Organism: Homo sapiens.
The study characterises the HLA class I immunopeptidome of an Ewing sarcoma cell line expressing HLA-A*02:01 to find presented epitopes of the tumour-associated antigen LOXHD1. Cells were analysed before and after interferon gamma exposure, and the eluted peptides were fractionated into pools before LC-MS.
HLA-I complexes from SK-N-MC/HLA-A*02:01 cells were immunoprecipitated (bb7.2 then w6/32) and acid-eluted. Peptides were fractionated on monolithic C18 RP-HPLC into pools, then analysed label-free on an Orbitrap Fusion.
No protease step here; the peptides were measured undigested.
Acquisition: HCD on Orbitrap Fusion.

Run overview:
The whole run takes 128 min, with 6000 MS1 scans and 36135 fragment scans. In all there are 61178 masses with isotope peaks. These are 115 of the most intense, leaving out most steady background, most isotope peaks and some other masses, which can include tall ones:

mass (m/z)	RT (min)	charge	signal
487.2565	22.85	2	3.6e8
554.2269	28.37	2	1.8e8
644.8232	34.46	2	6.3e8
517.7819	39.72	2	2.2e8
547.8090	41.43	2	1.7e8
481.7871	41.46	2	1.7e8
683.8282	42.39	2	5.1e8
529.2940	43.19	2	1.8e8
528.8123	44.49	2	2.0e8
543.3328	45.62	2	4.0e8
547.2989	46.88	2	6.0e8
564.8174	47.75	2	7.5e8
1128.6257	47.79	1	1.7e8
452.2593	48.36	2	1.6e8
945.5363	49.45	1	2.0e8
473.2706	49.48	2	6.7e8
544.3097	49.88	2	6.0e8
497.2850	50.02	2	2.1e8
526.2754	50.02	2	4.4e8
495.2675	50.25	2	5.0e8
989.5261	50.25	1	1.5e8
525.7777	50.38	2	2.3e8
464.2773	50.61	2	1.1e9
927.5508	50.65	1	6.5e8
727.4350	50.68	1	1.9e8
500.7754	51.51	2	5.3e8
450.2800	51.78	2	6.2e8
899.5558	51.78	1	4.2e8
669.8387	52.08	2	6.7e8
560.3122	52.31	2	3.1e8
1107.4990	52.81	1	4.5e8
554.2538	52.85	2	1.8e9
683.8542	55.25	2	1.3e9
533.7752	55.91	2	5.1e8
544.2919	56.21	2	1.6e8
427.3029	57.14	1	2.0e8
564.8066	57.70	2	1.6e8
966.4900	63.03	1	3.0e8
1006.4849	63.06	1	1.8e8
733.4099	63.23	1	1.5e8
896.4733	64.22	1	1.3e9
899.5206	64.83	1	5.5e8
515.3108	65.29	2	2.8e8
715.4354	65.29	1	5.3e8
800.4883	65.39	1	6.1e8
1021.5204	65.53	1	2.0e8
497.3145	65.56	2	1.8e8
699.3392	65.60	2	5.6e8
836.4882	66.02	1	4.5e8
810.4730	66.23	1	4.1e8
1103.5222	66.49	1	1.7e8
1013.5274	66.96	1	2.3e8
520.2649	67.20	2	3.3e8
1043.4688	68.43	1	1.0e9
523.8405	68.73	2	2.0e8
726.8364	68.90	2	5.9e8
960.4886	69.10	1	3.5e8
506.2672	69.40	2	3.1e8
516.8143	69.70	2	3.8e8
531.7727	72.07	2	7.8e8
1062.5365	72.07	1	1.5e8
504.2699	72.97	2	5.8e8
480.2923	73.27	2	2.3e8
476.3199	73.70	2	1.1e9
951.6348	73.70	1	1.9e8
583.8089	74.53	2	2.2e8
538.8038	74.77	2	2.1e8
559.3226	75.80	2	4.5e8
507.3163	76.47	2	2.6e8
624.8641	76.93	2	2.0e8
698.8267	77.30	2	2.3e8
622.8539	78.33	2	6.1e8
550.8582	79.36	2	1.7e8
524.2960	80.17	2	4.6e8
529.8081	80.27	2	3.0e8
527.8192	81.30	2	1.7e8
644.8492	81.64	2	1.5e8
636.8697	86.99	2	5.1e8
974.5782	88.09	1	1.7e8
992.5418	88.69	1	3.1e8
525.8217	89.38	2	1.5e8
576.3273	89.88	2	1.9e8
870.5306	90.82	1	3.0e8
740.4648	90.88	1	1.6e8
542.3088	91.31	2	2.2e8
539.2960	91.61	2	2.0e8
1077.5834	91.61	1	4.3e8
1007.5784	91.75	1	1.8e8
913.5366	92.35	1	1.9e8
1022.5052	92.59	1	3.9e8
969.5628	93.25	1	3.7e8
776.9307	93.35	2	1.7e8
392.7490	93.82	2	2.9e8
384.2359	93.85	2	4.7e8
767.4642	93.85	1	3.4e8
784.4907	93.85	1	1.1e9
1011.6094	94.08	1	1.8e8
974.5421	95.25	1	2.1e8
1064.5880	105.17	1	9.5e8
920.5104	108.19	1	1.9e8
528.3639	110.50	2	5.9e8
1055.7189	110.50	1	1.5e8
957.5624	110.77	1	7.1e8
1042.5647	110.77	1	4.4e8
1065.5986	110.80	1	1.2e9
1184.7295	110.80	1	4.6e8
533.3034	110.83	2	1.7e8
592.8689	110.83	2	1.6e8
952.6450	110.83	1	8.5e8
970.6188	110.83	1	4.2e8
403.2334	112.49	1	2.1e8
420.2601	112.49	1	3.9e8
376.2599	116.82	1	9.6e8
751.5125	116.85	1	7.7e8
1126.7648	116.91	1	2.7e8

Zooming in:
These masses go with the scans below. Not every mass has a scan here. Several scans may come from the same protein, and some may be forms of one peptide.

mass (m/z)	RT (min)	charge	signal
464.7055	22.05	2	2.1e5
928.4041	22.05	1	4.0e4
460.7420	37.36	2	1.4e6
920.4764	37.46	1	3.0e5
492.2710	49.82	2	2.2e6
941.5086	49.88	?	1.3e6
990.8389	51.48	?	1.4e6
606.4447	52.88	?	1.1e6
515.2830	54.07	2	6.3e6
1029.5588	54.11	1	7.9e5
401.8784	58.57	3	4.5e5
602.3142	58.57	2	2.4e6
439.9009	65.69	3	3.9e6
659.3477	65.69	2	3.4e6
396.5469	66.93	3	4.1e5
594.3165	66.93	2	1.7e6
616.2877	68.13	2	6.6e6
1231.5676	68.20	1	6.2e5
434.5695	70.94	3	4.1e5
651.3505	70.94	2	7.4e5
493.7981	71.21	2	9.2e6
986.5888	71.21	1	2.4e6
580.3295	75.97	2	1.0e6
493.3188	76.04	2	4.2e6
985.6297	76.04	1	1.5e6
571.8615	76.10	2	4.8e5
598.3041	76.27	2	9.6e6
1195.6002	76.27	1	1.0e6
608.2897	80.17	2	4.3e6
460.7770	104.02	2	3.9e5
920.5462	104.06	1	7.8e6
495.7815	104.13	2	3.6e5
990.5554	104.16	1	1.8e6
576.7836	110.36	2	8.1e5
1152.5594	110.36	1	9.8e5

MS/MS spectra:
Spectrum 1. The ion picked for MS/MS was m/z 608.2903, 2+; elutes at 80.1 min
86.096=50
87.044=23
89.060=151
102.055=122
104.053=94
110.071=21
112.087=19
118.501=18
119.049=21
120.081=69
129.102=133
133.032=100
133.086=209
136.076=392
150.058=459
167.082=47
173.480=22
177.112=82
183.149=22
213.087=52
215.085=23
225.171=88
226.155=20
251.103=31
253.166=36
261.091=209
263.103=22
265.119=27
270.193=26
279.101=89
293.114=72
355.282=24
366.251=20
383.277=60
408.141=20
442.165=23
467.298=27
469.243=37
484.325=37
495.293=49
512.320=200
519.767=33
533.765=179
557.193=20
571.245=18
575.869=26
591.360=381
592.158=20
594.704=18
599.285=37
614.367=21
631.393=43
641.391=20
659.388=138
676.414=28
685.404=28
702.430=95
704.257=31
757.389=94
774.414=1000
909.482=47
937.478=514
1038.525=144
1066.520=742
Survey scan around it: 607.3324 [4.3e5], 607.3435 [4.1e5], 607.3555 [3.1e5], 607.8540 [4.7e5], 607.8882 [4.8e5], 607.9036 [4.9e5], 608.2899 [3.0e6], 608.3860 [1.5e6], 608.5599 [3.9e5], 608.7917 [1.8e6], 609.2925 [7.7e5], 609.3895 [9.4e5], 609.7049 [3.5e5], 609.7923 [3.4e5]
Peak labels:
y(1)	150.058
y(2)	279.101
y(3)	442.165
y(4)	557.193
y(5)	704.257
b(2)	270.193
b(3)	383.277
b(4)	512.320
b(5)	659.388
b(6)	774.414
b(7)	937.478
b(7)++	469.243
b(8)	1066.520
b(8)++	533.765
y(2)-H2O	261.091
b(2)-NH3	253.166
b(3)-NH3	366.251
b(4)-NH3	495.293
b(6)-NH3	757.389
a(3)	355.282
a(4)	484.325
a(5)	631.393
a(7)	909.482
a(8)	1038.525
prec-H2O++	599.285
int(FD)	263.103
int(YE-CO)	265.119
int(YE)	293.114
int(DYE)	408.141
imm(L/I)	86.096
imm(E)	102.055
imm(M)	104.053
imm(R-NH3)	112.087
imm(F)	120.081
imm(Y)	136.076
Candidates, best first:
* RILEFDYEM | 99%
Protein: Sister chromatid cohesion protein DCC1 (DSCC1, Q9BVC3)

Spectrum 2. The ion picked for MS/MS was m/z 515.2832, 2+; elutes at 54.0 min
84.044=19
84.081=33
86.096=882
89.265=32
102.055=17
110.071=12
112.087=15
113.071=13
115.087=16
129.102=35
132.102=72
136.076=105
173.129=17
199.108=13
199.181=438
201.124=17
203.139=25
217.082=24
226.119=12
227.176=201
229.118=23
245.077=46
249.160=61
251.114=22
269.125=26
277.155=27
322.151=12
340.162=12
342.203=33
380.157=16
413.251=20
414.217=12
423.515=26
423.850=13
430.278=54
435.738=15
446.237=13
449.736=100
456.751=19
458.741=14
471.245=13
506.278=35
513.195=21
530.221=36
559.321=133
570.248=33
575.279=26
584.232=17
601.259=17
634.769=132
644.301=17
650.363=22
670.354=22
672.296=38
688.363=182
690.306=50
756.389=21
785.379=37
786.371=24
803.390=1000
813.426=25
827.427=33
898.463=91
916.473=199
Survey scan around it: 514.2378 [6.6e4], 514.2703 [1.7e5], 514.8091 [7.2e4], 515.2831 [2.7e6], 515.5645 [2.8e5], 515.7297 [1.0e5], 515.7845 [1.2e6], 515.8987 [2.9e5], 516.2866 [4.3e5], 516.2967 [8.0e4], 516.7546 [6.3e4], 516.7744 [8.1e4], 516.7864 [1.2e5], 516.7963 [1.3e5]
Peak labels:
y(1)	132.102
y(2)	203.139
y(4)	430.278
y(5)	559.321
y(6)	688.363
y(7)	803.390
y(8)	916.473
y(8)++	458.741
b(2)	227.176
b(3)	342.203
b(4)	471.245
b(6)	756.389
b(7)	827.427
b(7)++	414.217
b(8)	898.463
b(8)++	449.736
y(4)-NH3	413.251
y(6)-H2O	670.354
y(7)-H2O	785.379
y(7)-NH3	786.371
a(2)	199.181
prec-H2O++	506.278
int(LD-CO)	201.124
int(DE-CO)	217.082
int(LD)	229.118
int(DE)	245.077
int(DEER)	530.221
imm(E-H2O)	84.044
imm(L/I)	86.096
imm(E)	102.055
imm(R-NH3)	112.087
Candidates, best first:
* LLDEERAAL | 99%
Protein: Coiled-coil domain-containing protein 85C (CCDC85C, A6NKD9)

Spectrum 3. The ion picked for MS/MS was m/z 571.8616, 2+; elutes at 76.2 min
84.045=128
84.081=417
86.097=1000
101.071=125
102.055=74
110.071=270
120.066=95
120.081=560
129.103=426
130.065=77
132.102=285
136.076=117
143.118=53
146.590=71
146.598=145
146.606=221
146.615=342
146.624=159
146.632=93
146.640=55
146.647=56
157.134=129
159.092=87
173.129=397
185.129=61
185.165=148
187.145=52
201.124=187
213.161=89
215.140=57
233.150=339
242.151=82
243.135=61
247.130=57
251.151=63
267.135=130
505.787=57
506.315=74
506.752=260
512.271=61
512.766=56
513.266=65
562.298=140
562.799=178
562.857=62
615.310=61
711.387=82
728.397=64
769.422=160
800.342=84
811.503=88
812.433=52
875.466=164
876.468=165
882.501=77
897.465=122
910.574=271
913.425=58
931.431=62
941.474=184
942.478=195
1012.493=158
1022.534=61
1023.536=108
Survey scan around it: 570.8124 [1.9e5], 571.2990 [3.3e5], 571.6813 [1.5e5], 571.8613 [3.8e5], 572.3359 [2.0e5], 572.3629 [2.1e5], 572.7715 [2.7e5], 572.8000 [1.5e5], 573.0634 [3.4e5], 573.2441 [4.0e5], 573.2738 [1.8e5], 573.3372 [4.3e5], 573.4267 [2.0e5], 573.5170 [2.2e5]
Peak labels:
y(1)	132.102
y(2)	233.150
b(2)	185.129
b(8)	811.503
b(9)	910.574
b(10)++	506.315
y(2)-H2O	215.140
a(2)	157.134
prec-H2O++	562.857
imm(Q-NH3)	84.045
imm(K-NH3)	84.081
imm(L/I)	86.097
imm(Q)	101.071
Candidates, best first:
* ALQGIKSIVTL | 90%
Protein: HEAT repeat-containing protein 5B (HEATR5B, Q9P2D3)

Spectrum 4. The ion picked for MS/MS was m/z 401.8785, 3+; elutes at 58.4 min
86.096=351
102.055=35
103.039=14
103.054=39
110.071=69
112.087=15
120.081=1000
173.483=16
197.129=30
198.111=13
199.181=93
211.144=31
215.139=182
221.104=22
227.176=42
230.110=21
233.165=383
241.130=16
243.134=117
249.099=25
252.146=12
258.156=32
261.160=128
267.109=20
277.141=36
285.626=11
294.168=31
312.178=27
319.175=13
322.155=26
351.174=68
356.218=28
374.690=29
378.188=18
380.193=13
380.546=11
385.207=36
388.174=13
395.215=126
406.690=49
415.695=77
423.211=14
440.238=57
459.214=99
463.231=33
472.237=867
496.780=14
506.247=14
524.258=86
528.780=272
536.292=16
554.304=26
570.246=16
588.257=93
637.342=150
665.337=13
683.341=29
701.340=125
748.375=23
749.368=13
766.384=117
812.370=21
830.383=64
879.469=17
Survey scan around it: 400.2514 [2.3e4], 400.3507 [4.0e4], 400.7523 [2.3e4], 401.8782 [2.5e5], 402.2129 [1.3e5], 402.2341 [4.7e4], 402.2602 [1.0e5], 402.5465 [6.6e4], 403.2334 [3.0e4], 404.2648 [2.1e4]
Peak labels:
y(2)	322.155
y(3)	459.214
y(3)++	230.110
y(4)	588.257
y(5)	701.340
y(5)++	351.174
y(6)	830.383
y(6)++	415.695
y(7)++	472.237
y(8)++	528.780
b(2)	261.160
y(2)-CH4SO	258.156
y(3)-CH4SO	395.215
y(3)-CH4SO++	198.111
y(4)-CH4SO	524.258
y(4)-H2O	570.246
y(4)-H2O++	285.626
y(5)-CH4SO	637.342
y(5)-CH4SO++	319.175
y(6)-CH4SO	766.384
y(6)-H2O	812.370
y(6)-H2O++	406.690
y(7)-CH4SO	879.469
y(7)-CH4SO++	440.238
y(7)-H2O++	463.231
y(8)-CH4SO++	496.780
a(2)	233.165
prec-CH4SO+++	380.546
int(LL-CO)	199.181
int(LE-CO)	215.139
int(LL)	227.176
int(LE)	243.134
int(EH-H2O)	249.099
int(EH)	267.109
int(HR)	294.168
int(LLE)	356.218
int(LEH)	380.193
int(EHR)	423.211
int(LEHR)	536.292
imm(L/I)	86.096
imm(E)	102.055
imm(H)	110.071
imm(R-NH3)	112.087
imm(F)	120.081
Candidates, best first:
* FLLELEHRM(ox) | 99%
Protein: Ephexin-1 (NGEF, Q8N5V2)

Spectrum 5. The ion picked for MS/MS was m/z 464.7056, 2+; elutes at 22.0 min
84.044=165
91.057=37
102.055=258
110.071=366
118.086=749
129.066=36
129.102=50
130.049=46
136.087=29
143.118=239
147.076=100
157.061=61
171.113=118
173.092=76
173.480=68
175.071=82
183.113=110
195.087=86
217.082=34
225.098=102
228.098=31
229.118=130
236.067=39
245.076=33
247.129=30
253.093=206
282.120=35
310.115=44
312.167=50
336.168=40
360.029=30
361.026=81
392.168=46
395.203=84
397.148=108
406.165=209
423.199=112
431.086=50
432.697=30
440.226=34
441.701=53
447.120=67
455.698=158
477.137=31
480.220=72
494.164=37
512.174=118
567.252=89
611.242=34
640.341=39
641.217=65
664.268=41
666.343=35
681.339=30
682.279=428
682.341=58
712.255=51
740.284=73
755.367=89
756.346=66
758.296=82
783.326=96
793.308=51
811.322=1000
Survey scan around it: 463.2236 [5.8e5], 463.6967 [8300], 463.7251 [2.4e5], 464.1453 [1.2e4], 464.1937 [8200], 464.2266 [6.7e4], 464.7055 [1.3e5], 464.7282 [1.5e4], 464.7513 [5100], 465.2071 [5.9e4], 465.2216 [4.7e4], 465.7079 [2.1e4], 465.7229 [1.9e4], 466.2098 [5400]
Peak labels:
y(1)	118.086
y(2)	247.129
y(7)	758.296
b(2)	171.113
b(4)	423.199
b(5)	480.220
b(6)	567.252
b(7)	682.279
b(8)	811.322
b(8)++	406.165
y(2)-H2O	229.118
y(7)-H2O	740.284
b(7)-H2O	664.268
b(8)-H2O	793.308
a(2)	143.118
a(4)	395.203
a(8)	783.326
prec-H2O++	455.698
int(HG)	195.087
int(DE-CO)	217.082
int(DH-CO)	225.098
int(DE)	245.076
int(DH)	253.093
int(HGS)	282.120
int(DHG)	310.115
int(DHGS)	397.148
imm(E-H2O)	84.044
imm(E)	102.055
imm(H)	110.071
Candidates, best first:
* AVDHGSDEV | 99%
Protein: T-complex protein 1 subunit beta (CCT2, P78371)

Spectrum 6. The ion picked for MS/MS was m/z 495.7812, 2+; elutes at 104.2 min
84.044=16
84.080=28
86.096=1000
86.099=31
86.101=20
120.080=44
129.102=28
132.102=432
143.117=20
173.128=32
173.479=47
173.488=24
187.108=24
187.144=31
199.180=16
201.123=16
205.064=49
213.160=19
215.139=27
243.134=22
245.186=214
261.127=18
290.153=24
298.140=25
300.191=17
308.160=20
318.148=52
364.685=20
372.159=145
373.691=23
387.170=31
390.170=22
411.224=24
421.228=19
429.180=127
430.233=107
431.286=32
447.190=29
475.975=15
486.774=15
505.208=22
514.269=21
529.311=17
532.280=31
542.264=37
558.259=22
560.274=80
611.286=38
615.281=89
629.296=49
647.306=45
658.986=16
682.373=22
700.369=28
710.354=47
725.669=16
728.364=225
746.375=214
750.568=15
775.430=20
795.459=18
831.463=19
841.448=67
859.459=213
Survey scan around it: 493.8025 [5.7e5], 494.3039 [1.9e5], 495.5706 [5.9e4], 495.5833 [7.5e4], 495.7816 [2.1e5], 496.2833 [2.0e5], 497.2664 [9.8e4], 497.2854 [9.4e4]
Peak labels:
y(1)	132.102
y(2)	245.186
y(4)	431.286
b(2)	243.134
b(3)	390.170
b(4)	447.190
b(5)	560.274
b(6)	647.306
b(7)	746.375
b(8)	859.459
b(3)-H2O	372.159
b(4)-H2O	429.180
b(5)-H2O	542.264
b(6)-H2O	629.296
b(7)-CH4SO	682.373
b(7)-H2O	728.364
b(8)-CH4SO	795.459
b(8)-H2O	841.448
a(2)	215.139
a(5)	532.280
a(8)	831.463
prec-H2O++	486.774
int(LS-CO)	173.128
int(SV)	187.108
int(LS)	201.123
int(M(ox)G)	205.064
int(VL)	213.160
int(LM(ox))	261.127
int(LSV)	300.191
int(LM(ox)G)	318.148
imm(E-H2O)	84.044
imm(L/I)	86.096
Candidates, best first:
* ELM(ox)GLSVLL | 98%
Protein: Transducin beta-like protein 2 (TBL2, Q9Y4P3)

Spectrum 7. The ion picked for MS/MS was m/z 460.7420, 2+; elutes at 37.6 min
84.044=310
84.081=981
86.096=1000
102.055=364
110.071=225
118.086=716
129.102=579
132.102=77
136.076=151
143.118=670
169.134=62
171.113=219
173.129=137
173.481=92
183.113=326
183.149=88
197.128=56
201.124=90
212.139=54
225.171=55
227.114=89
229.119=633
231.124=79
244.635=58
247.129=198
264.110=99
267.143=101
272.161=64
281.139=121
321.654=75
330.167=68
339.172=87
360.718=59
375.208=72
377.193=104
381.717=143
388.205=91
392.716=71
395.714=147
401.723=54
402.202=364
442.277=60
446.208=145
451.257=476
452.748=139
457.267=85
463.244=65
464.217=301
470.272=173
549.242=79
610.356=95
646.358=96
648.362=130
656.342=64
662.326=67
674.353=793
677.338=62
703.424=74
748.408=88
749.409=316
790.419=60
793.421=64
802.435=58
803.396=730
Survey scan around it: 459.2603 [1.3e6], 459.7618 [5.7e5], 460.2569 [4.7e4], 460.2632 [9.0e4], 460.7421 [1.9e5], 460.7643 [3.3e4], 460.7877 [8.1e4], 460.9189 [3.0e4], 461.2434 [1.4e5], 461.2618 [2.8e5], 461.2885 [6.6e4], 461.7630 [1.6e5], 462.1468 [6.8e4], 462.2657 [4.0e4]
Peak labels:
y(1)	118.086
y(2)	247.129
y(4)	457.267
b(4)	464.217
b(5)++	281.139
b(6)	674.353
b(7)	803.396
b(7)++	402.202
y(2)-H2O	229.119
b(2)-CH4SO	212.139
b(4)-H2O	446.208
b(6)-CH4SO	610.356
b(6)-H2O	656.342
a(6)	646.358
imm(E-H2O)	84.044
imm(K-NH3)	84.081
imm(L/I)	86.096
imm(E)	102.055
Candidates, best first:
* KM(ox)STPIEV | 95%
Protein: Casein kinase I isoform delta (CSNK1D, P48730) (or a close relative)

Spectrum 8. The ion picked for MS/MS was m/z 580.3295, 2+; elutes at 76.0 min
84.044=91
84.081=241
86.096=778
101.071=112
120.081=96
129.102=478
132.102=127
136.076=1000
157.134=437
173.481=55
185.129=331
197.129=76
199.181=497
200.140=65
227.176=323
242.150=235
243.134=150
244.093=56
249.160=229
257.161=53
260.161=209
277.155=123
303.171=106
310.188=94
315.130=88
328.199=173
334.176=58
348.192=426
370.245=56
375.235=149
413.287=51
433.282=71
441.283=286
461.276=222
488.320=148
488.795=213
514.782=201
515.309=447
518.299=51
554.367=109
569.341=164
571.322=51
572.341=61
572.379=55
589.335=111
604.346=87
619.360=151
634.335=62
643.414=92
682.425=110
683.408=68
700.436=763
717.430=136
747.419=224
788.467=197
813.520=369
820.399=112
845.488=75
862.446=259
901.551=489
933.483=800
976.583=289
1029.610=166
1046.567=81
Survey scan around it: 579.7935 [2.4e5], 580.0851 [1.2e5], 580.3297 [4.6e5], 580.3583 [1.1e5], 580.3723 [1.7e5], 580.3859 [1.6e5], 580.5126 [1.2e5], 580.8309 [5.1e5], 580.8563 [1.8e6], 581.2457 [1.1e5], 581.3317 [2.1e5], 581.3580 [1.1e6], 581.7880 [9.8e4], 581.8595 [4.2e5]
Peak labels:
y(1)	132.102
y(3)	375.235
y(4)	488.320
y(5)	619.360
y(5)++	310.188
y(6)	747.419
y(7)	862.446
y(8)	933.483
y(9)	1046.567
b(2)	227.176
b(9)++	514.782
a(2)	199.181
prec-H2O++	571.322
int(ADQ)	315.130
imm(Q-NH3)	84.044
imm(L/I)	86.096
imm(Q)	101.071
Candidates, best first:
* LLADQMISRI | 99%
Protein: Casein kinase I isoform delta (CSNK1D, P48730) (or a close relative)
Probable co-eluting peptide: ALYLGAKAIQL (2+, m/z 580.86): b(2) 185.129, y(2) 260.161, b(3) 348.192, b(4) 461.276, b(5) 518.299, y(5) 572.379, b(6) 589.335, y(6) 643.414, y(7) 700.436, b(7) 717.430, b(8) 788.467, y(8) 813.520, b(9) 901.551, y(9) 976.583, b(10) 1029.610

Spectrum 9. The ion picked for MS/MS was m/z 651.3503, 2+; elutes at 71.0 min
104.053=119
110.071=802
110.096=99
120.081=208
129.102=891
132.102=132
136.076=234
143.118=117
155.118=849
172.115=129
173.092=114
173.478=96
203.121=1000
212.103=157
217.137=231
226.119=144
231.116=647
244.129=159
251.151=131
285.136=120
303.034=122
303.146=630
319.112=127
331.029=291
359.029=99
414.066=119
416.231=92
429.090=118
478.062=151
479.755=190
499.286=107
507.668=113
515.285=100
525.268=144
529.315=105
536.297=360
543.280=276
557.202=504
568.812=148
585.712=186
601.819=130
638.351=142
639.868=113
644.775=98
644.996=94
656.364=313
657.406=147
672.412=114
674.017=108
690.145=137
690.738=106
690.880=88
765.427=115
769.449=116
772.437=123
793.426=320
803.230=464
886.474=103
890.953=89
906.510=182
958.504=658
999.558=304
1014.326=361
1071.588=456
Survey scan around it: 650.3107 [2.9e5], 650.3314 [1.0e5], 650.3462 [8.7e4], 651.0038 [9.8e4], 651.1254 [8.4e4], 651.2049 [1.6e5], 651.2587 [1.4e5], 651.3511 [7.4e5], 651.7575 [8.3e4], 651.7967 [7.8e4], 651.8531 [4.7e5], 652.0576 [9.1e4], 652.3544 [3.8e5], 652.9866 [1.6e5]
Peak labels:
y(2)	303.146
y(3)	416.231
y(4)	529.315
y(5)	657.406
y(6)	772.437
y(8)	958.504
y(8)++	479.755
y(9)	1071.588
y(9)++	536.297
y(10)++	601.819
b(2)	231.116
b(8)	886.474
b(9)	999.558
b(10)++	568.812
y(2)-H2O	285.136
a(2)	203.121
int(DK)	244.129
int(IH)	251.151
imm(M)	104.053
imm(H)	110.071
imm(F)	120.081
Candidates, best first:
* VMIGEDKLIHF | 99%
Protein: T-complex protein 1 subunit beta (CCT2, P78371)

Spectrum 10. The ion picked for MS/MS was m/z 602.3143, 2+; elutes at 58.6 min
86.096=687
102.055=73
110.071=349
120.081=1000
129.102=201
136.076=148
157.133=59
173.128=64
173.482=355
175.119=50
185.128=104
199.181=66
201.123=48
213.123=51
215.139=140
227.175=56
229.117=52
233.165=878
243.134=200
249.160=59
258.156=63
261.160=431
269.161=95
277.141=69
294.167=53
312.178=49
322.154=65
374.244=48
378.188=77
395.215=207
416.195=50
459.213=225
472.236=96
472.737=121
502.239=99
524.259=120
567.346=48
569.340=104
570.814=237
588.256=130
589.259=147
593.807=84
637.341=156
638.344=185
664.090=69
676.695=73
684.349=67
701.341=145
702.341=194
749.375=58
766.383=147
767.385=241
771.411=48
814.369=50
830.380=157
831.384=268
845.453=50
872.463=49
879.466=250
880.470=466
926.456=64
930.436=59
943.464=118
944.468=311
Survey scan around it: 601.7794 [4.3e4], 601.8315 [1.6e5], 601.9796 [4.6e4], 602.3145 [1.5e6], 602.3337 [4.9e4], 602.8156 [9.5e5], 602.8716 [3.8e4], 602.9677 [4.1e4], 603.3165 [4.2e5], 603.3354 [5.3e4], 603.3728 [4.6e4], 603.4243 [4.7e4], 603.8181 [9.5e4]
The same neutral mass as scan 4, in a different charge state and at about the same time. Shared peaks include scan 4's b(2), y(2), y(3), y(4), y(5), y(6) and y(7)++.
Peak labels:
y(2)	322.154
y(3)	459.213
y(4)	588.256
y(5)	701.341
y(6)	830.380
y(7)	943.464
y(7)++	472.236
b(2)	261.160
b(3)	374.244
y(2)-CH4SO	258.156
y(3)-CH4SO	395.215
y(4)-CH4SO	524.259
y(5)-CH4SO	637.341
y(6)-CH4SO	766.383
y(7)-CH4SO	879.466
a(2)	233.165
int(LL-CO)	199.181
int(LE-CO)	215.139
int(LL)	227.175
int(LE)	243.134
int(HR)	294.167
imm(L/I)	86.096
imm(E)	102.055
imm(H)	110.071
imm(F)	120.081
Candidates, best first:
* FLLELEHRM(ox) | 99%
Protein: Ephexin-1 (NGEF, Q8N5V2)

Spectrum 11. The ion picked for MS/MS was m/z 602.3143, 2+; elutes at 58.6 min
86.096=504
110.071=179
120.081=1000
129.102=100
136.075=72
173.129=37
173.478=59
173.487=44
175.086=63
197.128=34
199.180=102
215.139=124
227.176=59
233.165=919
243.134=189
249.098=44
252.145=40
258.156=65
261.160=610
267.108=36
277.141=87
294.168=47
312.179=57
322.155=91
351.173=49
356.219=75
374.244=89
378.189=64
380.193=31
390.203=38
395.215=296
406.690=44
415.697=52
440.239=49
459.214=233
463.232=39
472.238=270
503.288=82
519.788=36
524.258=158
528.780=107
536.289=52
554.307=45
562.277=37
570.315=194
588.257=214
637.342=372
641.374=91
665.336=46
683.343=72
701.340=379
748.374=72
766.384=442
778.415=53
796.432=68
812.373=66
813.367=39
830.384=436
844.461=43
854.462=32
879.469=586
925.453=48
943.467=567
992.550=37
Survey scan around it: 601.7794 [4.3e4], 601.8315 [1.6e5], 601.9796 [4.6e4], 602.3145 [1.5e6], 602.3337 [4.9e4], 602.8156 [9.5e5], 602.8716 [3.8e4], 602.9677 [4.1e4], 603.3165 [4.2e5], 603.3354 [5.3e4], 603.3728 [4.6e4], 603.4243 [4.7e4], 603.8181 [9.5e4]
Same precursor as scan 10 and at about the same time. Recurring here: scan 10's b(3), y(2), y(3), y(4), y(5), y(6), y(7) and y(7)++.
Peak labels:
y(2)	322.155
y(3)	459.214
y(4)	588.257
y(5)	701.340
y(5)++	351.173
y(6)	830.384
y(6)++	415.697
y(7)	943.467
y(7)++	472.238
y(8)++	528.780
b(2)	261.160
b(3)	374.244
b(4)	503.288
b(8)++	519.788
y(2)-CH4SO	258.156
y(3)-CH4SO	395.215
y(4)-CH4SO	524.258
y(5)-CH4SO	637.342
y(6)-CH4SO	766.384
y(6)-H2O	812.373
y(6)-H2O++	406.690
y(7)-CH4SO	879.469
y(7)-H2O	925.453
y(7)-CH4SO++	440.239
y(7)-H2O++	463.232
y(8)-CH4SO	992.550
a(2)	233.165
prec-CH4SO++	570.315
int(LL-CO)	199.180
int(LE-CO)	215.139
int(LL)	227.176
int(LE)	243.134
int(EH-H2O)	249.098
int(EH)	267.108
int(HR)	294.168
int(LLE)	356.219
int(LEH)	380.193
imm(L/I)	86.096
imm(H)	110.071
imm(F)	120.081
Candidates, best first:
* FLLELEHRM(ox) | 99%
Protein: Ephexin-1 (NGEF, Q8N5V2)

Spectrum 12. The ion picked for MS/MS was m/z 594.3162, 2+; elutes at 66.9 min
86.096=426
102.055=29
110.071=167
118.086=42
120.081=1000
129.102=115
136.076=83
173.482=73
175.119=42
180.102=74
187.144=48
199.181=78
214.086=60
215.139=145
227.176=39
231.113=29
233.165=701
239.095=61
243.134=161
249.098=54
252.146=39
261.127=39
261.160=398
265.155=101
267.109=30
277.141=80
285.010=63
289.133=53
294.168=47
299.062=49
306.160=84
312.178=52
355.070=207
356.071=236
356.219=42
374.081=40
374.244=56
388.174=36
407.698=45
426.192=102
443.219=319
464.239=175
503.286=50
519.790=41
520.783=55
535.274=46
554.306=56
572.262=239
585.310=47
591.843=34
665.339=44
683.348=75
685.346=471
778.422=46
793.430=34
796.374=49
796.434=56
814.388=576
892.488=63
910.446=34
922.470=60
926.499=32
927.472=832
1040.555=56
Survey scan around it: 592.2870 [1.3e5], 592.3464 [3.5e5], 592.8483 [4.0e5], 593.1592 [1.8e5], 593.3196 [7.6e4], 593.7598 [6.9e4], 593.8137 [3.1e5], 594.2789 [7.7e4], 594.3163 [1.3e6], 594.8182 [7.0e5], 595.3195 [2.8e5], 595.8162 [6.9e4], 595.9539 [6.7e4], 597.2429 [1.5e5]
Relative to scan 4, this peptide measures about 16.00 Da lighter. Shared peaks include that scan's b(2). Shifted by that mass: scan 4's y(2) to 306.160, y(3) to 443.219, y(4) to 572.262, y(5) to 685.346, y(6) to 814.388.
Peak labels:
y(2)	306.160
y(3)	443.219
y(4)	572.262
y(5)	685.346
y(6)	814.388
y(6)++	407.698
y(7)	927.472
y(7)++	464.239
y(8)	1040.555
y(8)++	520.783
b(2)	261.160
b(3)	374.244
b(4)	503.286
b(8)++	519.790
y(2)-NH3	289.133
y(3)-NH3	426.192
y(6)-H2O	796.374
y(7)-NH3	910.446
a(2)	233.165
prec-H2O++	585.310
int(LL-CO)	199.181
int(LE-CO)	215.139
int(LL)	227.176
int(LE)	243.134
int(EH-H2O)	249.098
int(EH)	267.109
int(HR)	294.168
int(LLE)	356.219
imm(L/I)	86.096
imm(E)	102.055
imm(H)	110.071
imm(F)	120.081
Candidates, best first:
* FLLELEHRM | 99%
Protein: Ephexin-1 (NGEF, Q8N5V2)

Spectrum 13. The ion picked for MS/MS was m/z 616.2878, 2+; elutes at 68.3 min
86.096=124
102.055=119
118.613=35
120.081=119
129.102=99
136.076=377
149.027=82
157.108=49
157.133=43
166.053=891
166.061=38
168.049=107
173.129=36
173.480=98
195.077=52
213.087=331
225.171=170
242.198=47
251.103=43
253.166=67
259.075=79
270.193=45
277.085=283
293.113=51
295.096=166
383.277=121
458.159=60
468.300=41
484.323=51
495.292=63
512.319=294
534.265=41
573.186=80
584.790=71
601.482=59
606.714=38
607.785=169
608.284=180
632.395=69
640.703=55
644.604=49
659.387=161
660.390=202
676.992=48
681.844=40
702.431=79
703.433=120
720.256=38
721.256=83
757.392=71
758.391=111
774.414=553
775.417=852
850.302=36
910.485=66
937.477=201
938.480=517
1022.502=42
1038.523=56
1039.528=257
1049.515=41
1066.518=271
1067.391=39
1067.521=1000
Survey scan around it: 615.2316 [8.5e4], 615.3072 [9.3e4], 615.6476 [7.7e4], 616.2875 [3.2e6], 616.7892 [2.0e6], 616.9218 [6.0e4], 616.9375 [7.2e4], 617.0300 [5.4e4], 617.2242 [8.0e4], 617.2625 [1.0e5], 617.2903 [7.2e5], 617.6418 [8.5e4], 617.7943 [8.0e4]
Relative to scan 1, this peptide measures about 15.99 Da heavier. Shared peaks include scan 1's b(2), b(3), b(4), b(5), b(6), b(7) and b(8). Moved by the same mass: scan 1's y(1) to 166.053, y(2) to 295.096, y(3) to 458.159, y(4) to 573.186, y(5) to 720.256.
Peak labels:
y(1)	166.053
y(2)	295.096
y(3)	458.159
y(4)	573.186
y(5)	720.256
b(2)	270.193
b(3)	383.277
b(4)	512.319
b(5)	659.387
b(6)	774.414
b(7)	937.477
b(8)	1066.518
y(2)-H2O	277.085
b(2)-NH3	253.166
b(4)-NH3	495.292
b(6)-NH3	757.392
a(2)	242.198
a(4)	484.323
a(8)	1038.523
int(YE)	293.113
imm(L/I)	86.096
imm(E)	102.055
imm(F)	120.081
imm(Y)	136.076
Candidates, best first:
* RILEFDYEM(ox) | 99%
Protein: Sister chromatid cohesion protein DCC1 (DSCC1, Q9BVC3)

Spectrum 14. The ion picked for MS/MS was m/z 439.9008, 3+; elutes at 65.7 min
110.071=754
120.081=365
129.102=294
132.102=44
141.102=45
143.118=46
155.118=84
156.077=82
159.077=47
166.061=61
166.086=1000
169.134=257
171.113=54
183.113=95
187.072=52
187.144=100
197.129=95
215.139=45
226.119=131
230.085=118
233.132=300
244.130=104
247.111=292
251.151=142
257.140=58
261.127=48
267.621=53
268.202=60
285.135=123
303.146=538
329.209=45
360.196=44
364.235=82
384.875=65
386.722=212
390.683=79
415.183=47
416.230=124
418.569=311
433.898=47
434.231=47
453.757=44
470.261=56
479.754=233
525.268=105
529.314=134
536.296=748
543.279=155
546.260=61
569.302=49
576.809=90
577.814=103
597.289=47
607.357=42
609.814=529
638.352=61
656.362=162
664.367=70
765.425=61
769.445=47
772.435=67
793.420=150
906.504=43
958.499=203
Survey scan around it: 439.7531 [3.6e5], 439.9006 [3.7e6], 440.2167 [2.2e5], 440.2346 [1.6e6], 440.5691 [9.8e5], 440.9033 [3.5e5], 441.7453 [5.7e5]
Relative to scan 9, this peptide measures about 15.99 Da heavier. The peaks in common include scan 9's y(2), y(3), y(4), y(6), y(8), y(8)++ and y(9)++. Moved by the same mass, divided by the ion's charge: that scan's b(2) to 247.111, b(10)++ to 576.809, y(10)++ to 609.814.
Peak labels:
y(1)	166.086
y(2)	303.146
y(3)	416.230
y(4)	529.314
y(5)++	329.209
y(6)	772.435
y(6)++	386.722
y(8)	958.499
y(8)++	479.754
y(9)++	536.296
y(10)++	609.814
b(2)	247.111
b(3)	360.196
b(5)	546.260
b(10)++	576.809
y(2)-H2O	285.135
y(10)-CH4SO++	577.814
b(2)-CH4SO	183.113
b(6)-CH4SO	597.289
prec-CH4SO+++	418.569
prec-H2O+++	433.898
int(IG-CO)	143.118
int(GE-CO)	159.077
int(IG)	171.113
int(GE)	187.072
int(M(ox)I-CO)	233.132
int(DK)	244.130
int(IH)	251.151
int(M(ox)I)	261.127
int(LIH)	364.235
int(IGED)	415.183
imm(H)	110.071
imm(F)	120.081
prec-H2O+++ M+1	434.231
Candidates, best first:
* VM(ox)IGEDKLIHF | 99%
Protein: T-complex protein 1 subunit beta (CCT2, P78371)

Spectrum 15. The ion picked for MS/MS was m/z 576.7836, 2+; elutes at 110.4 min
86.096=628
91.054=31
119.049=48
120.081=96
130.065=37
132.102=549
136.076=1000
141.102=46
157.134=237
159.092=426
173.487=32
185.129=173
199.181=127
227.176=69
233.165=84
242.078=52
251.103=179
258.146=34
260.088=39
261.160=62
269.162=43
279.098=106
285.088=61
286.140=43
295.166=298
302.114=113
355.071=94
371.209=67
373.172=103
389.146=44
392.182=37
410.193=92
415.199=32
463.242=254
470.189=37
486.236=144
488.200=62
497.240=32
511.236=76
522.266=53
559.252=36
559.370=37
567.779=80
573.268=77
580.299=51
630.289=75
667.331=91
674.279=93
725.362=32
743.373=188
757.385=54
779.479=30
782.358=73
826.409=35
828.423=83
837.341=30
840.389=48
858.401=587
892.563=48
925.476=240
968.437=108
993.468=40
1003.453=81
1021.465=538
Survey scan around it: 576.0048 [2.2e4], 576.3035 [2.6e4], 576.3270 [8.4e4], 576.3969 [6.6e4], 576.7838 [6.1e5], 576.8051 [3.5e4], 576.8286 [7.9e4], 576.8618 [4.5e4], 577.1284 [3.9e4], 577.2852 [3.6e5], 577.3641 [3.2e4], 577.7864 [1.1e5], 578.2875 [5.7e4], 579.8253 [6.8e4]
Peak labels:
y(1)	132.102
y(2)	295.166
y(3)	410.193
y(5)	580.299
y(6)	667.331
y(7)	782.358
y(8)	968.437
b(2)	185.129
b(3)	371.209
b(4)	486.236
b(5)	573.268
b(6)	630.289
b(7)	743.373
b(8)	858.401
b(9)	1021.465
y(3)-H2O	392.182
b(7)-H2O	725.362
b(8)-H2O	840.389
b(9)-H2O	1003.453
a(2)	157.134
a(9)	993.468
prec-H2O++	567.779
int(DSG-H2O)	242.078
int(DY-CO)	251.103
int(SGL)	258.146
int(DSG)	260.088
int(DY)	279.098
int(GLD)	286.140
int(WD)	302.114
int(DSGL)	373.172
int(WDS)	389.146
int(LWD)	415.199
imm(L/I)	86.096
imm(Y)	136.076
imm(W)	159.092
Candidates, best first:
* ALWDSGLDYL | 99%
Protein: Xaa-Pro aminopeptidase 1 (XPNPEP1, Q9NQW7)

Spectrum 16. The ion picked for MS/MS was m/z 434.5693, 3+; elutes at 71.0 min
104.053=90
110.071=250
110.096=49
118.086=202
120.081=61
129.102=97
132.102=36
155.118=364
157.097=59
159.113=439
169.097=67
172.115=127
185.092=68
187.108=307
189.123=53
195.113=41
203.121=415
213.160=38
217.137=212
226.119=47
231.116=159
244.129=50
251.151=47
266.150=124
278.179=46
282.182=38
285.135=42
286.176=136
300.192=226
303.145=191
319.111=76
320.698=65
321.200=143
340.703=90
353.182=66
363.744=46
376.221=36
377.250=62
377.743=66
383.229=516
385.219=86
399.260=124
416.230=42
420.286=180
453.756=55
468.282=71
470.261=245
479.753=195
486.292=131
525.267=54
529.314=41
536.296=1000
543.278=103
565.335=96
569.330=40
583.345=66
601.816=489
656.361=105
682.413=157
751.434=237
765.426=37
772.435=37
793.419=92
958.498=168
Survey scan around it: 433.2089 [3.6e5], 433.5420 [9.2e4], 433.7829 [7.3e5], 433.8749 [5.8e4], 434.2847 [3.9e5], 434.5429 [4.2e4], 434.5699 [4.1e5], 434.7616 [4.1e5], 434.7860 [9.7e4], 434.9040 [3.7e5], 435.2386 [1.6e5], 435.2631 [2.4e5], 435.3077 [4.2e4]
Same neutral mass as scan 9, in a different charge state and at about the same time. Shared peaks include scan 9's y(2), y(3), y(4), y(6), y(8), y(8)++, y(9)++ and y(10)++.
Peak labels:
y(2)	303.145
y(3)	416.230
y(4)	529.314
y(6)	772.435
y(8)	958.498
y(8)++	479.753
y(9)++	536.296
y(10)++	601.816
b(2)	231.116
y(2)-H2O	285.135
y(5)-NH3++	320.698
a(2)	203.121
imm(M)	104.053
imm(H)	110.071
imm(F)	120.081
Candidates, best first:
* VMIGEDKLIHF | 99%
Protein: T-complex protein 1 subunit beta (CCT2, P78371)

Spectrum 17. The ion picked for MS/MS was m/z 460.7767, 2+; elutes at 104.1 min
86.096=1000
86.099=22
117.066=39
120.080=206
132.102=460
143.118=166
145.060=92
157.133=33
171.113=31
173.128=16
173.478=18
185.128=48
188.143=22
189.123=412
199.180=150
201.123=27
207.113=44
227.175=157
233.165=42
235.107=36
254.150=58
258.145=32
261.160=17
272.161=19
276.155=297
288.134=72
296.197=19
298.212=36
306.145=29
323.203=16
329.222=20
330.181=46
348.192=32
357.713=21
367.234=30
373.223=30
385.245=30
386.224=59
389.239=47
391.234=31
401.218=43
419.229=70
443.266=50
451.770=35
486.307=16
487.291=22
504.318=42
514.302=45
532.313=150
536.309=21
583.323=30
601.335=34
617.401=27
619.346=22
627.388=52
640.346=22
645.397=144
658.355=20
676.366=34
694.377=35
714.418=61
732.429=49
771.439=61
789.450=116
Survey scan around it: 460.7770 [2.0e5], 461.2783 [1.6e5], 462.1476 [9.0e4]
Peak labels:
y(1)	132.102
y(2)	189.123
y(3)	276.155
y(4)	389.239
y(5)	536.309
y(7)	694.377
b(2)	227.175
b(3)	298.212
b(4)	385.245
b(5)	532.313
b(6)	645.397
b(7)	732.429
b(8)	789.450
y(2)-H2O	171.113
y(3)-H2O	258.145
y(7)-H2O	676.366
b(4)-H2O	367.234
b(5)-H2O	514.302
b(6)-H2O	627.388
b(7)-H2O	714.418
b(8)-H2O	771.439
a(2)	199.180
a(5)	504.318
a(6)	617.401
prec-H2O++	451.770
int(SG-CO)	117.066
int(SG)	145.060
int(LA-CO)	157.133
int(IS-CO)	173.128
int(LA)	185.128
int(IS)	201.123
int(SF-CO)	207.113
int(FI-CO)	233.165
int(SF)	235.107
int(LAS-H2O)	254.150
int(FI)	261.160
int(LAS)	272.161
int(ASF-H2O)	288.134
int(ASF)	306.145
int(SFI-H2O)	330.181
int(SFI)	348.192
int(LASF)	419.229
imm(L/I)	86.096
imm(F)	120.080
Candidates, best first:
* ILASFISGL | 99%
Protein: ATP-citrate synthase (ACLY, P53396)

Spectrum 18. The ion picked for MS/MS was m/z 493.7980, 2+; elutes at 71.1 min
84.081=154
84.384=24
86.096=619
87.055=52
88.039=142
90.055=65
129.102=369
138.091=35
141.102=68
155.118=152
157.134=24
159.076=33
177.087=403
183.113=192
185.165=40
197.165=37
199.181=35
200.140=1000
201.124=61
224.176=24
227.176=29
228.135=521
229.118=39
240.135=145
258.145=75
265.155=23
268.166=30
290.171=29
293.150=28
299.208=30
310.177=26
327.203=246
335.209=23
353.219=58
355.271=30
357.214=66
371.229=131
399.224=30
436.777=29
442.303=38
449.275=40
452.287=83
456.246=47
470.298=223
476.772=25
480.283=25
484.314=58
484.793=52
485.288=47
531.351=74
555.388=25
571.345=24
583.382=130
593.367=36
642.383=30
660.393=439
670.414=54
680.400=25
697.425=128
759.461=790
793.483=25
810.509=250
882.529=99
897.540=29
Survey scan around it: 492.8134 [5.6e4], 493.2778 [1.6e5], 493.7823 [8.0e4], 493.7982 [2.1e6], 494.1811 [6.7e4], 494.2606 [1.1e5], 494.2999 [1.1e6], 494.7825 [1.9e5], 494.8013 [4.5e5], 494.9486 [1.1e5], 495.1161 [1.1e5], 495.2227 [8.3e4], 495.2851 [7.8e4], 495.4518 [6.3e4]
Peak labels:
y(1)	90.055
y(2)	177.087
y(3)	290.171
y(5)	531.351
y(6)	660.393
y(7)	759.461
y(8)++	436.777
b(2)	228.135
b(3)	327.203
b(4)	456.246
b(6)	697.425
b(7)	810.509
b(8)	897.540
b(8)++	449.275
y(2)-H2O	159.076
y(6)-H2O	642.383
y(7)-H2O++	371.229
b(3)-NH3	310.177
b(6)-NH3	680.400
b(7)-NH3	793.483
a(1)	87.055
a(2)	200.140
a(3)	299.208
prec-H2O++	484.793
prec-NH3++	485.288
int(IS-H2O)	183.113
int(II-CO)	199.181
int(IS)	201.124
int(II)	227.176
int(VE)	229.118
int(EK-H2O)	240.135
int(EK)	258.145
int(KII)	355.271
int(VEK)	357.214
int(KIIS)	442.303
int(LVEK)	470.298
int(EKII)	484.314
imm(K-NH3)	84.081
imm(L/I)	86.096
Candidates, best first:
* NLVEKIISA | 99%
Protein: Sec1 family domain-containing protein 2 (SCFD2, Q8WU76)

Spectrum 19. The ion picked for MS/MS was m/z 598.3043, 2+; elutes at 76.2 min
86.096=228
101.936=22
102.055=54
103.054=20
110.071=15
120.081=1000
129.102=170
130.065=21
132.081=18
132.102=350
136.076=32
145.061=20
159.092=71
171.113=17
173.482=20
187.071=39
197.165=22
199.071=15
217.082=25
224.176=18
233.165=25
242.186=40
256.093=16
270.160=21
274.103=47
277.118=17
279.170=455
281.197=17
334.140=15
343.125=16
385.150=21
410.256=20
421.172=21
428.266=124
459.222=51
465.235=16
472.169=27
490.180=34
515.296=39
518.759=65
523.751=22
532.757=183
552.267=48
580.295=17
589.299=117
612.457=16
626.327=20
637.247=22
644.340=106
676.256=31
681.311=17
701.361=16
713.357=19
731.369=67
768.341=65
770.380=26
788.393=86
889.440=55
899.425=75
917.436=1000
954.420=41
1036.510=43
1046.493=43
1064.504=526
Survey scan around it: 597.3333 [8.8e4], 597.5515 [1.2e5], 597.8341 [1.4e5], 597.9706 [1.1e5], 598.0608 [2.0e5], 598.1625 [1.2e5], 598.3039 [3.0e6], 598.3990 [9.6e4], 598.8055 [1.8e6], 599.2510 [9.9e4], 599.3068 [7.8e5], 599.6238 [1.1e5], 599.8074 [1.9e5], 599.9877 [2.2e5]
Peak labels:
y(1)	132.102
y(2)	279.170
y(4)	465.235
y(5)	552.267
y(6)	681.311
y(7)	768.341
y(8)	954.420
b(2)	242.186
b(3)	428.266
b(4)	515.296
b(5)	644.340
b(6)	731.369
b(7)	788.393
b(8)	917.436
b(8)++	459.222
b(9)	1064.504
b(9)++	532.757
b(2)-H2O	224.176
b(3)-H2O	410.256
b(5)-H2O	626.327
b(6)-H2O	713.357
b(7)-H2O	770.380
b(8)-H2O	899.425
b(9)-H2O	1046.493
b(9)-H2O++	523.751
a(8)	889.440
a(9)	1036.510
prec-H2O++	589.299
int(SG)	145.061
int(GE)	187.071
int(SE-H2O)	199.071
int(SE)	217.082
int(ESG-H2O)	256.093
int(ESG)	274.103
int(EF)	277.118
int(GEF)	334.140
int(SGEF)	421.172
imm(L/I)	86.096
imm(E)	102.055
imm(F)	120.081
imm(W)	159.092
Candidates, best first:
* KLWSESGEFL | 99%
Protein: Myosin-15 (MYH15, Q9Y2K3)

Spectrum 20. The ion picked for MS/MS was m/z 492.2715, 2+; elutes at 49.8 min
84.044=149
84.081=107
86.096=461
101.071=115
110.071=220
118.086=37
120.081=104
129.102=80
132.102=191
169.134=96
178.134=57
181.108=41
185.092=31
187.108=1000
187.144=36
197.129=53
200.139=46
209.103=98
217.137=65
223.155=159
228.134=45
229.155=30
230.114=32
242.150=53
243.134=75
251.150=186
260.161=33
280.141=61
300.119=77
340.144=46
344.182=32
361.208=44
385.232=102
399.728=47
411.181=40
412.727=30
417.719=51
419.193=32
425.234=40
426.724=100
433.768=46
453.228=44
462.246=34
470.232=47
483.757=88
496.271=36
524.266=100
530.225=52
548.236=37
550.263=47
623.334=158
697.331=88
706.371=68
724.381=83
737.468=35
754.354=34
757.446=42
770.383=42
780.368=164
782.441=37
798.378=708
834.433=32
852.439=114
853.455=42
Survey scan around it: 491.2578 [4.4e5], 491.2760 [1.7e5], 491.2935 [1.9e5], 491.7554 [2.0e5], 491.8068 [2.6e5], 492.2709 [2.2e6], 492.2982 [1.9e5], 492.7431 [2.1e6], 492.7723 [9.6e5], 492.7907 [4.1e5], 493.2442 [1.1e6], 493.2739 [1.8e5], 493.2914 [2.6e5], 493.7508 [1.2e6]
Peak labels:
y(1)	132.102
y(2)	260.161
y(3)	361.208
b(4)	453.228
b(5)	524.266
b(6)	623.334
b(7)	724.381
b(8)	852.439
b(8)++	426.724
y(2)-H2O	242.150
y(2)-NH3	243.134
y(3)-NH3	344.182
b(7)-H2O	706.371
b(8)-H2O	834.433
b(8)-H2O++	417.719
a(2)	217.137
a(4)	425.234
a(5)	496.271
prec-NH3++	483.757
int(AHA)	280.141
int(MAH)	340.144
int(MAHA)	411.181
imm(Q-NH3)	84.044
imm(L/I)	86.096
imm(Q)	101.071
imm(H)	110.071
Candidates, best first:
* LMAHAVTQL | 98%
Protein: T-complex protein 1 subunit beta (CCT2, P78371)

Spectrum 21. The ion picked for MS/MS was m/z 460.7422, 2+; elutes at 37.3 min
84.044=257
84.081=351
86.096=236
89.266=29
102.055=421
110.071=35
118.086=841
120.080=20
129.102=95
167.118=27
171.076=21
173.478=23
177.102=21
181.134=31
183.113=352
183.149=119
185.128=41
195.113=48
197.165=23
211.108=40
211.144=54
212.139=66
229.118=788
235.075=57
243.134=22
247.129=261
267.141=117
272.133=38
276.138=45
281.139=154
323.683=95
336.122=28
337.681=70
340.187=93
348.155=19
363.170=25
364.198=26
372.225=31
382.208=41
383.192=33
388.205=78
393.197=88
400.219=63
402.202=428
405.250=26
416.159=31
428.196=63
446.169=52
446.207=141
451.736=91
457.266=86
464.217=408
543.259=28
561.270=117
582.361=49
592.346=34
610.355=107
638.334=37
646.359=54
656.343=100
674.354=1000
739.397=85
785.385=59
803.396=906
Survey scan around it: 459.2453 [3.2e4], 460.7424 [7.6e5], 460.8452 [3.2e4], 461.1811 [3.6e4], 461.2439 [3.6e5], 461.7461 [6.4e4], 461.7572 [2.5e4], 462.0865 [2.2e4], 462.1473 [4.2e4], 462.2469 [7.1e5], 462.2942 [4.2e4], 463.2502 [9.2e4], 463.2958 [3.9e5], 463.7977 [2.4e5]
The same precursor as scan 7 and at about the same time. Shared peaks include scan 7's b(4), b(5)++, b(6), b(7), b(7)++, y(1), y(2) and y(4).
Peak labels:
y(1)	118.086
y(2)	247.129
y(4)	457.266
b(2)	276.138
b(3)	363.170
b(4)	464.217
b(5)	561.270
b(5)++	281.139
b(6)	674.354
b(6)++	337.681
b(7)	803.396
b(7)++	402.202
y(2)-H2O	229.118
b(2)-CH4SO	212.139
b(4)-CH4SO	400.219
b(4)-H2O	446.207
b(5)-H2O	543.259
b(5)-H2O++	272.133
b(6)-CH4SO	610.355
b(6)-H2O	656.343
b(7)-CH4SO	739.397
b(7)-H2O	785.385
b(7)-H2O++	393.197
a(6)	646.359
prec-H2O++	451.736
int(PI-CO)	183.149
int(PI)	211.144
int(M(ox)S)	235.075
int(IE)	243.134
int(M(ox)ST)	336.122
int(PIE)	340.187
imm(E-H2O)	84.044
imm(K-NH3)	84.081
imm(L/I)	86.096
imm(E)	102.055
Candidates, best first:
* KM(ox)STPIEV | 99%
Protein: Casein kinase I isoform delta (CSNK1D, P48730) (or a close relative)

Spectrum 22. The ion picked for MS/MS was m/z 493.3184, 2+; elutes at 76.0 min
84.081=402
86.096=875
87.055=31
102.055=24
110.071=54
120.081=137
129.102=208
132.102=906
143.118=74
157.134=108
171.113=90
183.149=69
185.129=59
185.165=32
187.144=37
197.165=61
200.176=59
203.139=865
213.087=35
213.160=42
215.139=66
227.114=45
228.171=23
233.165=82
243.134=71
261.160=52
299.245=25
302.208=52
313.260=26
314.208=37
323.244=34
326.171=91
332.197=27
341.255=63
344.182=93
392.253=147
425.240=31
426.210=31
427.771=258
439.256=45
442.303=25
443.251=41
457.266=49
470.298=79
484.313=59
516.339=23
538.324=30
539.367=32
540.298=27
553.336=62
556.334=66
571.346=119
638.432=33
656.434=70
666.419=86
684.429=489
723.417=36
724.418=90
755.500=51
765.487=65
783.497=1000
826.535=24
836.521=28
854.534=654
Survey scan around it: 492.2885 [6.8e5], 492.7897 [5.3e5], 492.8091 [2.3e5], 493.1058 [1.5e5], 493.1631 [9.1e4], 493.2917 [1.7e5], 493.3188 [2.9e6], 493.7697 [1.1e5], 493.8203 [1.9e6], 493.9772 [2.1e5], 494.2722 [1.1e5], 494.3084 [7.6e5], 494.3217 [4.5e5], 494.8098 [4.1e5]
Peak labels:
y(1)	132.102
y(2)	203.139
y(3)	302.208
y(5)	516.339
b(2)	228.171
b(3)	341.255
b(4)	470.298
b(5)	571.346
b(6)	684.429
b(7)	783.497
b(7)++	392.253
b(8)	854.534
b(8)++	427.771
y(2)-H2O	185.129
b(3)-H2O	323.244
b(5)-H2O	553.336
b(6)-H2O	666.419
b(7)-H2O	765.487
b(8)-H2O	836.521
a(2)	200.176
a(3)	313.260
a(4)	442.303
a(6)	656.434
a(7)	755.500
a(8)	826.535
prec-H2O++	484.313
int(VA-CO)	143.118
int(VA)	171.113
int(VL-CO)	185.165
int(TL-CO)	187.144
int(VL)	213.160
int(TL)	215.139
int(LE)	243.134
int(TLV)	314.208
int(LET-H2O)	326.171
int(LET)	344.182
int(VLET)	443.251
int(LETL)	457.266
imm(K-NH3)	84.081
imm(L/I)	86.096
imm(E)	102.055
Candidates, best first:
* KVLETLVAL | 99%
Protein: HEAT repeat-containing protein 5B (HEATR5B, Q9P2D3)

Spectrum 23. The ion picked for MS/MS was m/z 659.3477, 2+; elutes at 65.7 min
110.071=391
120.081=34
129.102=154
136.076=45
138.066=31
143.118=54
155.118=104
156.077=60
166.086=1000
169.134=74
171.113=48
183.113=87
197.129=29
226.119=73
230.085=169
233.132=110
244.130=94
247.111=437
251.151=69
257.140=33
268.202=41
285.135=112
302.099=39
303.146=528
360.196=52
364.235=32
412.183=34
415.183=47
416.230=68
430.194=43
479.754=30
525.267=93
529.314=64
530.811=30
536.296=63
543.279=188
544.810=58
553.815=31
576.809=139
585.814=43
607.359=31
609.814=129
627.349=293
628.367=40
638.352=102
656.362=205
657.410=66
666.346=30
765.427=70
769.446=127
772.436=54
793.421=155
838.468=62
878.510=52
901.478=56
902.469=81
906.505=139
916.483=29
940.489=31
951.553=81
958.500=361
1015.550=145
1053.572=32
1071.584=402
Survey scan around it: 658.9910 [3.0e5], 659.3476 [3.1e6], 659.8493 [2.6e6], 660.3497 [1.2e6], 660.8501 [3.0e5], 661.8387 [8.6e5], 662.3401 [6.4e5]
The same neutral mass as scan 14, in a different charge state and at about the same time. Shared peaks include that scan's y(2), y(3), y(4), y(6), y(8), y(8)++, y(9)++ and y(10)++.
Peak labels:
y(1)	166.086
y(2)	303.146
y(3)	416.230
y(4)	529.314
y(5)	657.410
y(6)	772.436
y(7)	901.478
y(8)	958.500
y(8)++	479.754
y(9)	1071.584
y(9)++	536.296
y(10)++	609.814
b(2)	247.111
b(3)	360.196
b(8)	902.469
b(9)	1015.550
b(10)++	576.809
y(2)-H2O	285.135
y(8)-H2O	940.489
y(9)-H2O	1053.572
b(2)-CH4SO	183.113
b(8)-CH4SO	838.468
b(9)-CH4SO	951.553
prec-CH4SO++	627.349
int(IG-CO)	143.118
int(IG)	171.113
int(DK)	244.130
int(IH)	251.151
int(GED)	302.099
int(LIH)	364.235
int(IGED)	415.183
int(GEDK)	430.194
imm(H)	110.071
imm(F)	120.081
Candidates, best first:
* VM(ox)IGEDKLIHF | 99%
Protein: T-complex protein 1 subunit beta (CCT2, P78371)

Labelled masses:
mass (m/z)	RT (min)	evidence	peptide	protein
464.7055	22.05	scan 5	AVDHGSDEV	CCT2
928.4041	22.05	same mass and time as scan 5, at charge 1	AVDHGSDEV	CCT2
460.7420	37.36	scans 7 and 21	KM(ox)STPIEV	CSNK1D (or a close relative)
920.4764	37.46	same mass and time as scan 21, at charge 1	KM(ox)STPIEV	CSNK1D (or a close relative)
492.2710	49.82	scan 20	LMAHAVTQL	CCT2
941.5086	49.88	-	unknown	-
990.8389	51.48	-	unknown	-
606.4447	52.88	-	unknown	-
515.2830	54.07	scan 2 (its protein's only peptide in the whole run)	LLDEERAAL	CCDC85C (rests on one peptide)
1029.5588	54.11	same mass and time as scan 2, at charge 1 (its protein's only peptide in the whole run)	LLDEERAAL	CCDC85C (rests on one peptide)
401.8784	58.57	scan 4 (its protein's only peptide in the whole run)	FLLELEHRM(ox)	NGEF (rests on one peptide)
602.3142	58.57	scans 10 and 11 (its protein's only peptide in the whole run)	FLLELEHRM(ox)	NGEF (rests on one peptide)
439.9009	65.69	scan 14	VM(ox)IGEDKLIHF	CCT2
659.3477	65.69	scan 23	VM(ox)IGEDKLIHF	CCT2
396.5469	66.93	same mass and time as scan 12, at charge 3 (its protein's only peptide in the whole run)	FLLELEHRM	NGEF (rests on one peptide)
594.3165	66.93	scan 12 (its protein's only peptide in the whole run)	FLLELEHRM	NGEF (rests on one peptide)
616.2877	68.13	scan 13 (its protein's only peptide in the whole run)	RILEFDYEM(ox)	DSCC1 (rests on one peptide)
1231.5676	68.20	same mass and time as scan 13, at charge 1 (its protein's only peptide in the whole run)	RILEFDYEM(ox)	DSCC1 (rests on one peptide)
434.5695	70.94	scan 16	VMIGEDKLIHF	CCT2
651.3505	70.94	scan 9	VMIGEDKLIHF	CCT2
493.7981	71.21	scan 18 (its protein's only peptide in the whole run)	NLVEKIISA	SCFD2 (rests on one peptide)
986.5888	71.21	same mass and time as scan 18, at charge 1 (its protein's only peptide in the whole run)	NLVEKIISA	SCFD2 (rests on one peptide)
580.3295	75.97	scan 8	LLADQMISRI	CSNK1D (or a close relative)
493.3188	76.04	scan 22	KVLETLVAL	HEATR5B
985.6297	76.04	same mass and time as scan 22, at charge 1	KVLETLVAL	HEATR5B
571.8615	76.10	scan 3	ALQGIKSIVTL	HEATR5B
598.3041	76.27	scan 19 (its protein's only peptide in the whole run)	KLWSESGEFL	MYH15 (rests on one peptide)
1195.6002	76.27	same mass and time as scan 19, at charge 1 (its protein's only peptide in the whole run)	KLWSESGEFL	MYH15 (rests on one peptide)
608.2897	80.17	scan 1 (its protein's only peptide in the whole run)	RILEFDYEM	DSCC1 (rests on one peptide)
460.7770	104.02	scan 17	ILASFISGL	ACLY
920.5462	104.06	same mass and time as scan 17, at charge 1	ILASFISGL	ACLY
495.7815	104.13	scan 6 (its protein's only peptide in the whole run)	ELM(ox)GLSVLL	TBL2 (rests on one peptide)
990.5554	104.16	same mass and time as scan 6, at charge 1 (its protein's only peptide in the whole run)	ELM(ox)GLSVLL	TBL2 (rests on one peptide)
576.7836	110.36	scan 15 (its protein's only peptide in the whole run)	ALWDSGLDYL	XPNPEP1 (rests on one peptide)
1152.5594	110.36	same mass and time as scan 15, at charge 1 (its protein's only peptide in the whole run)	ALWDSGLDYL	XPNPEP1 (rests on one peptide)

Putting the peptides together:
- Scans 3 and 22: 2 peptides of HEAT repeat-containing protein 5B (HEATR5B, Q9P2D3). These scans cover residues 1808-1818 and 1957-1965 of its 2071 residues.
- Scans 5, 9, 14, 16, 20 and 23: 3 peptides of T-complex protein 1 subunit beta (CCT2, P78371). These scans cover residues 145-153, 352-362 and 416-424 of its 535 residues.
- Scans 7, 8 and 21: 2 peptides of Casein kinase I isoform delta (CSNK1D, P48730). These scans cover residues 107-116 and 232-239 of its 415 residues. Each could also come from a close relative.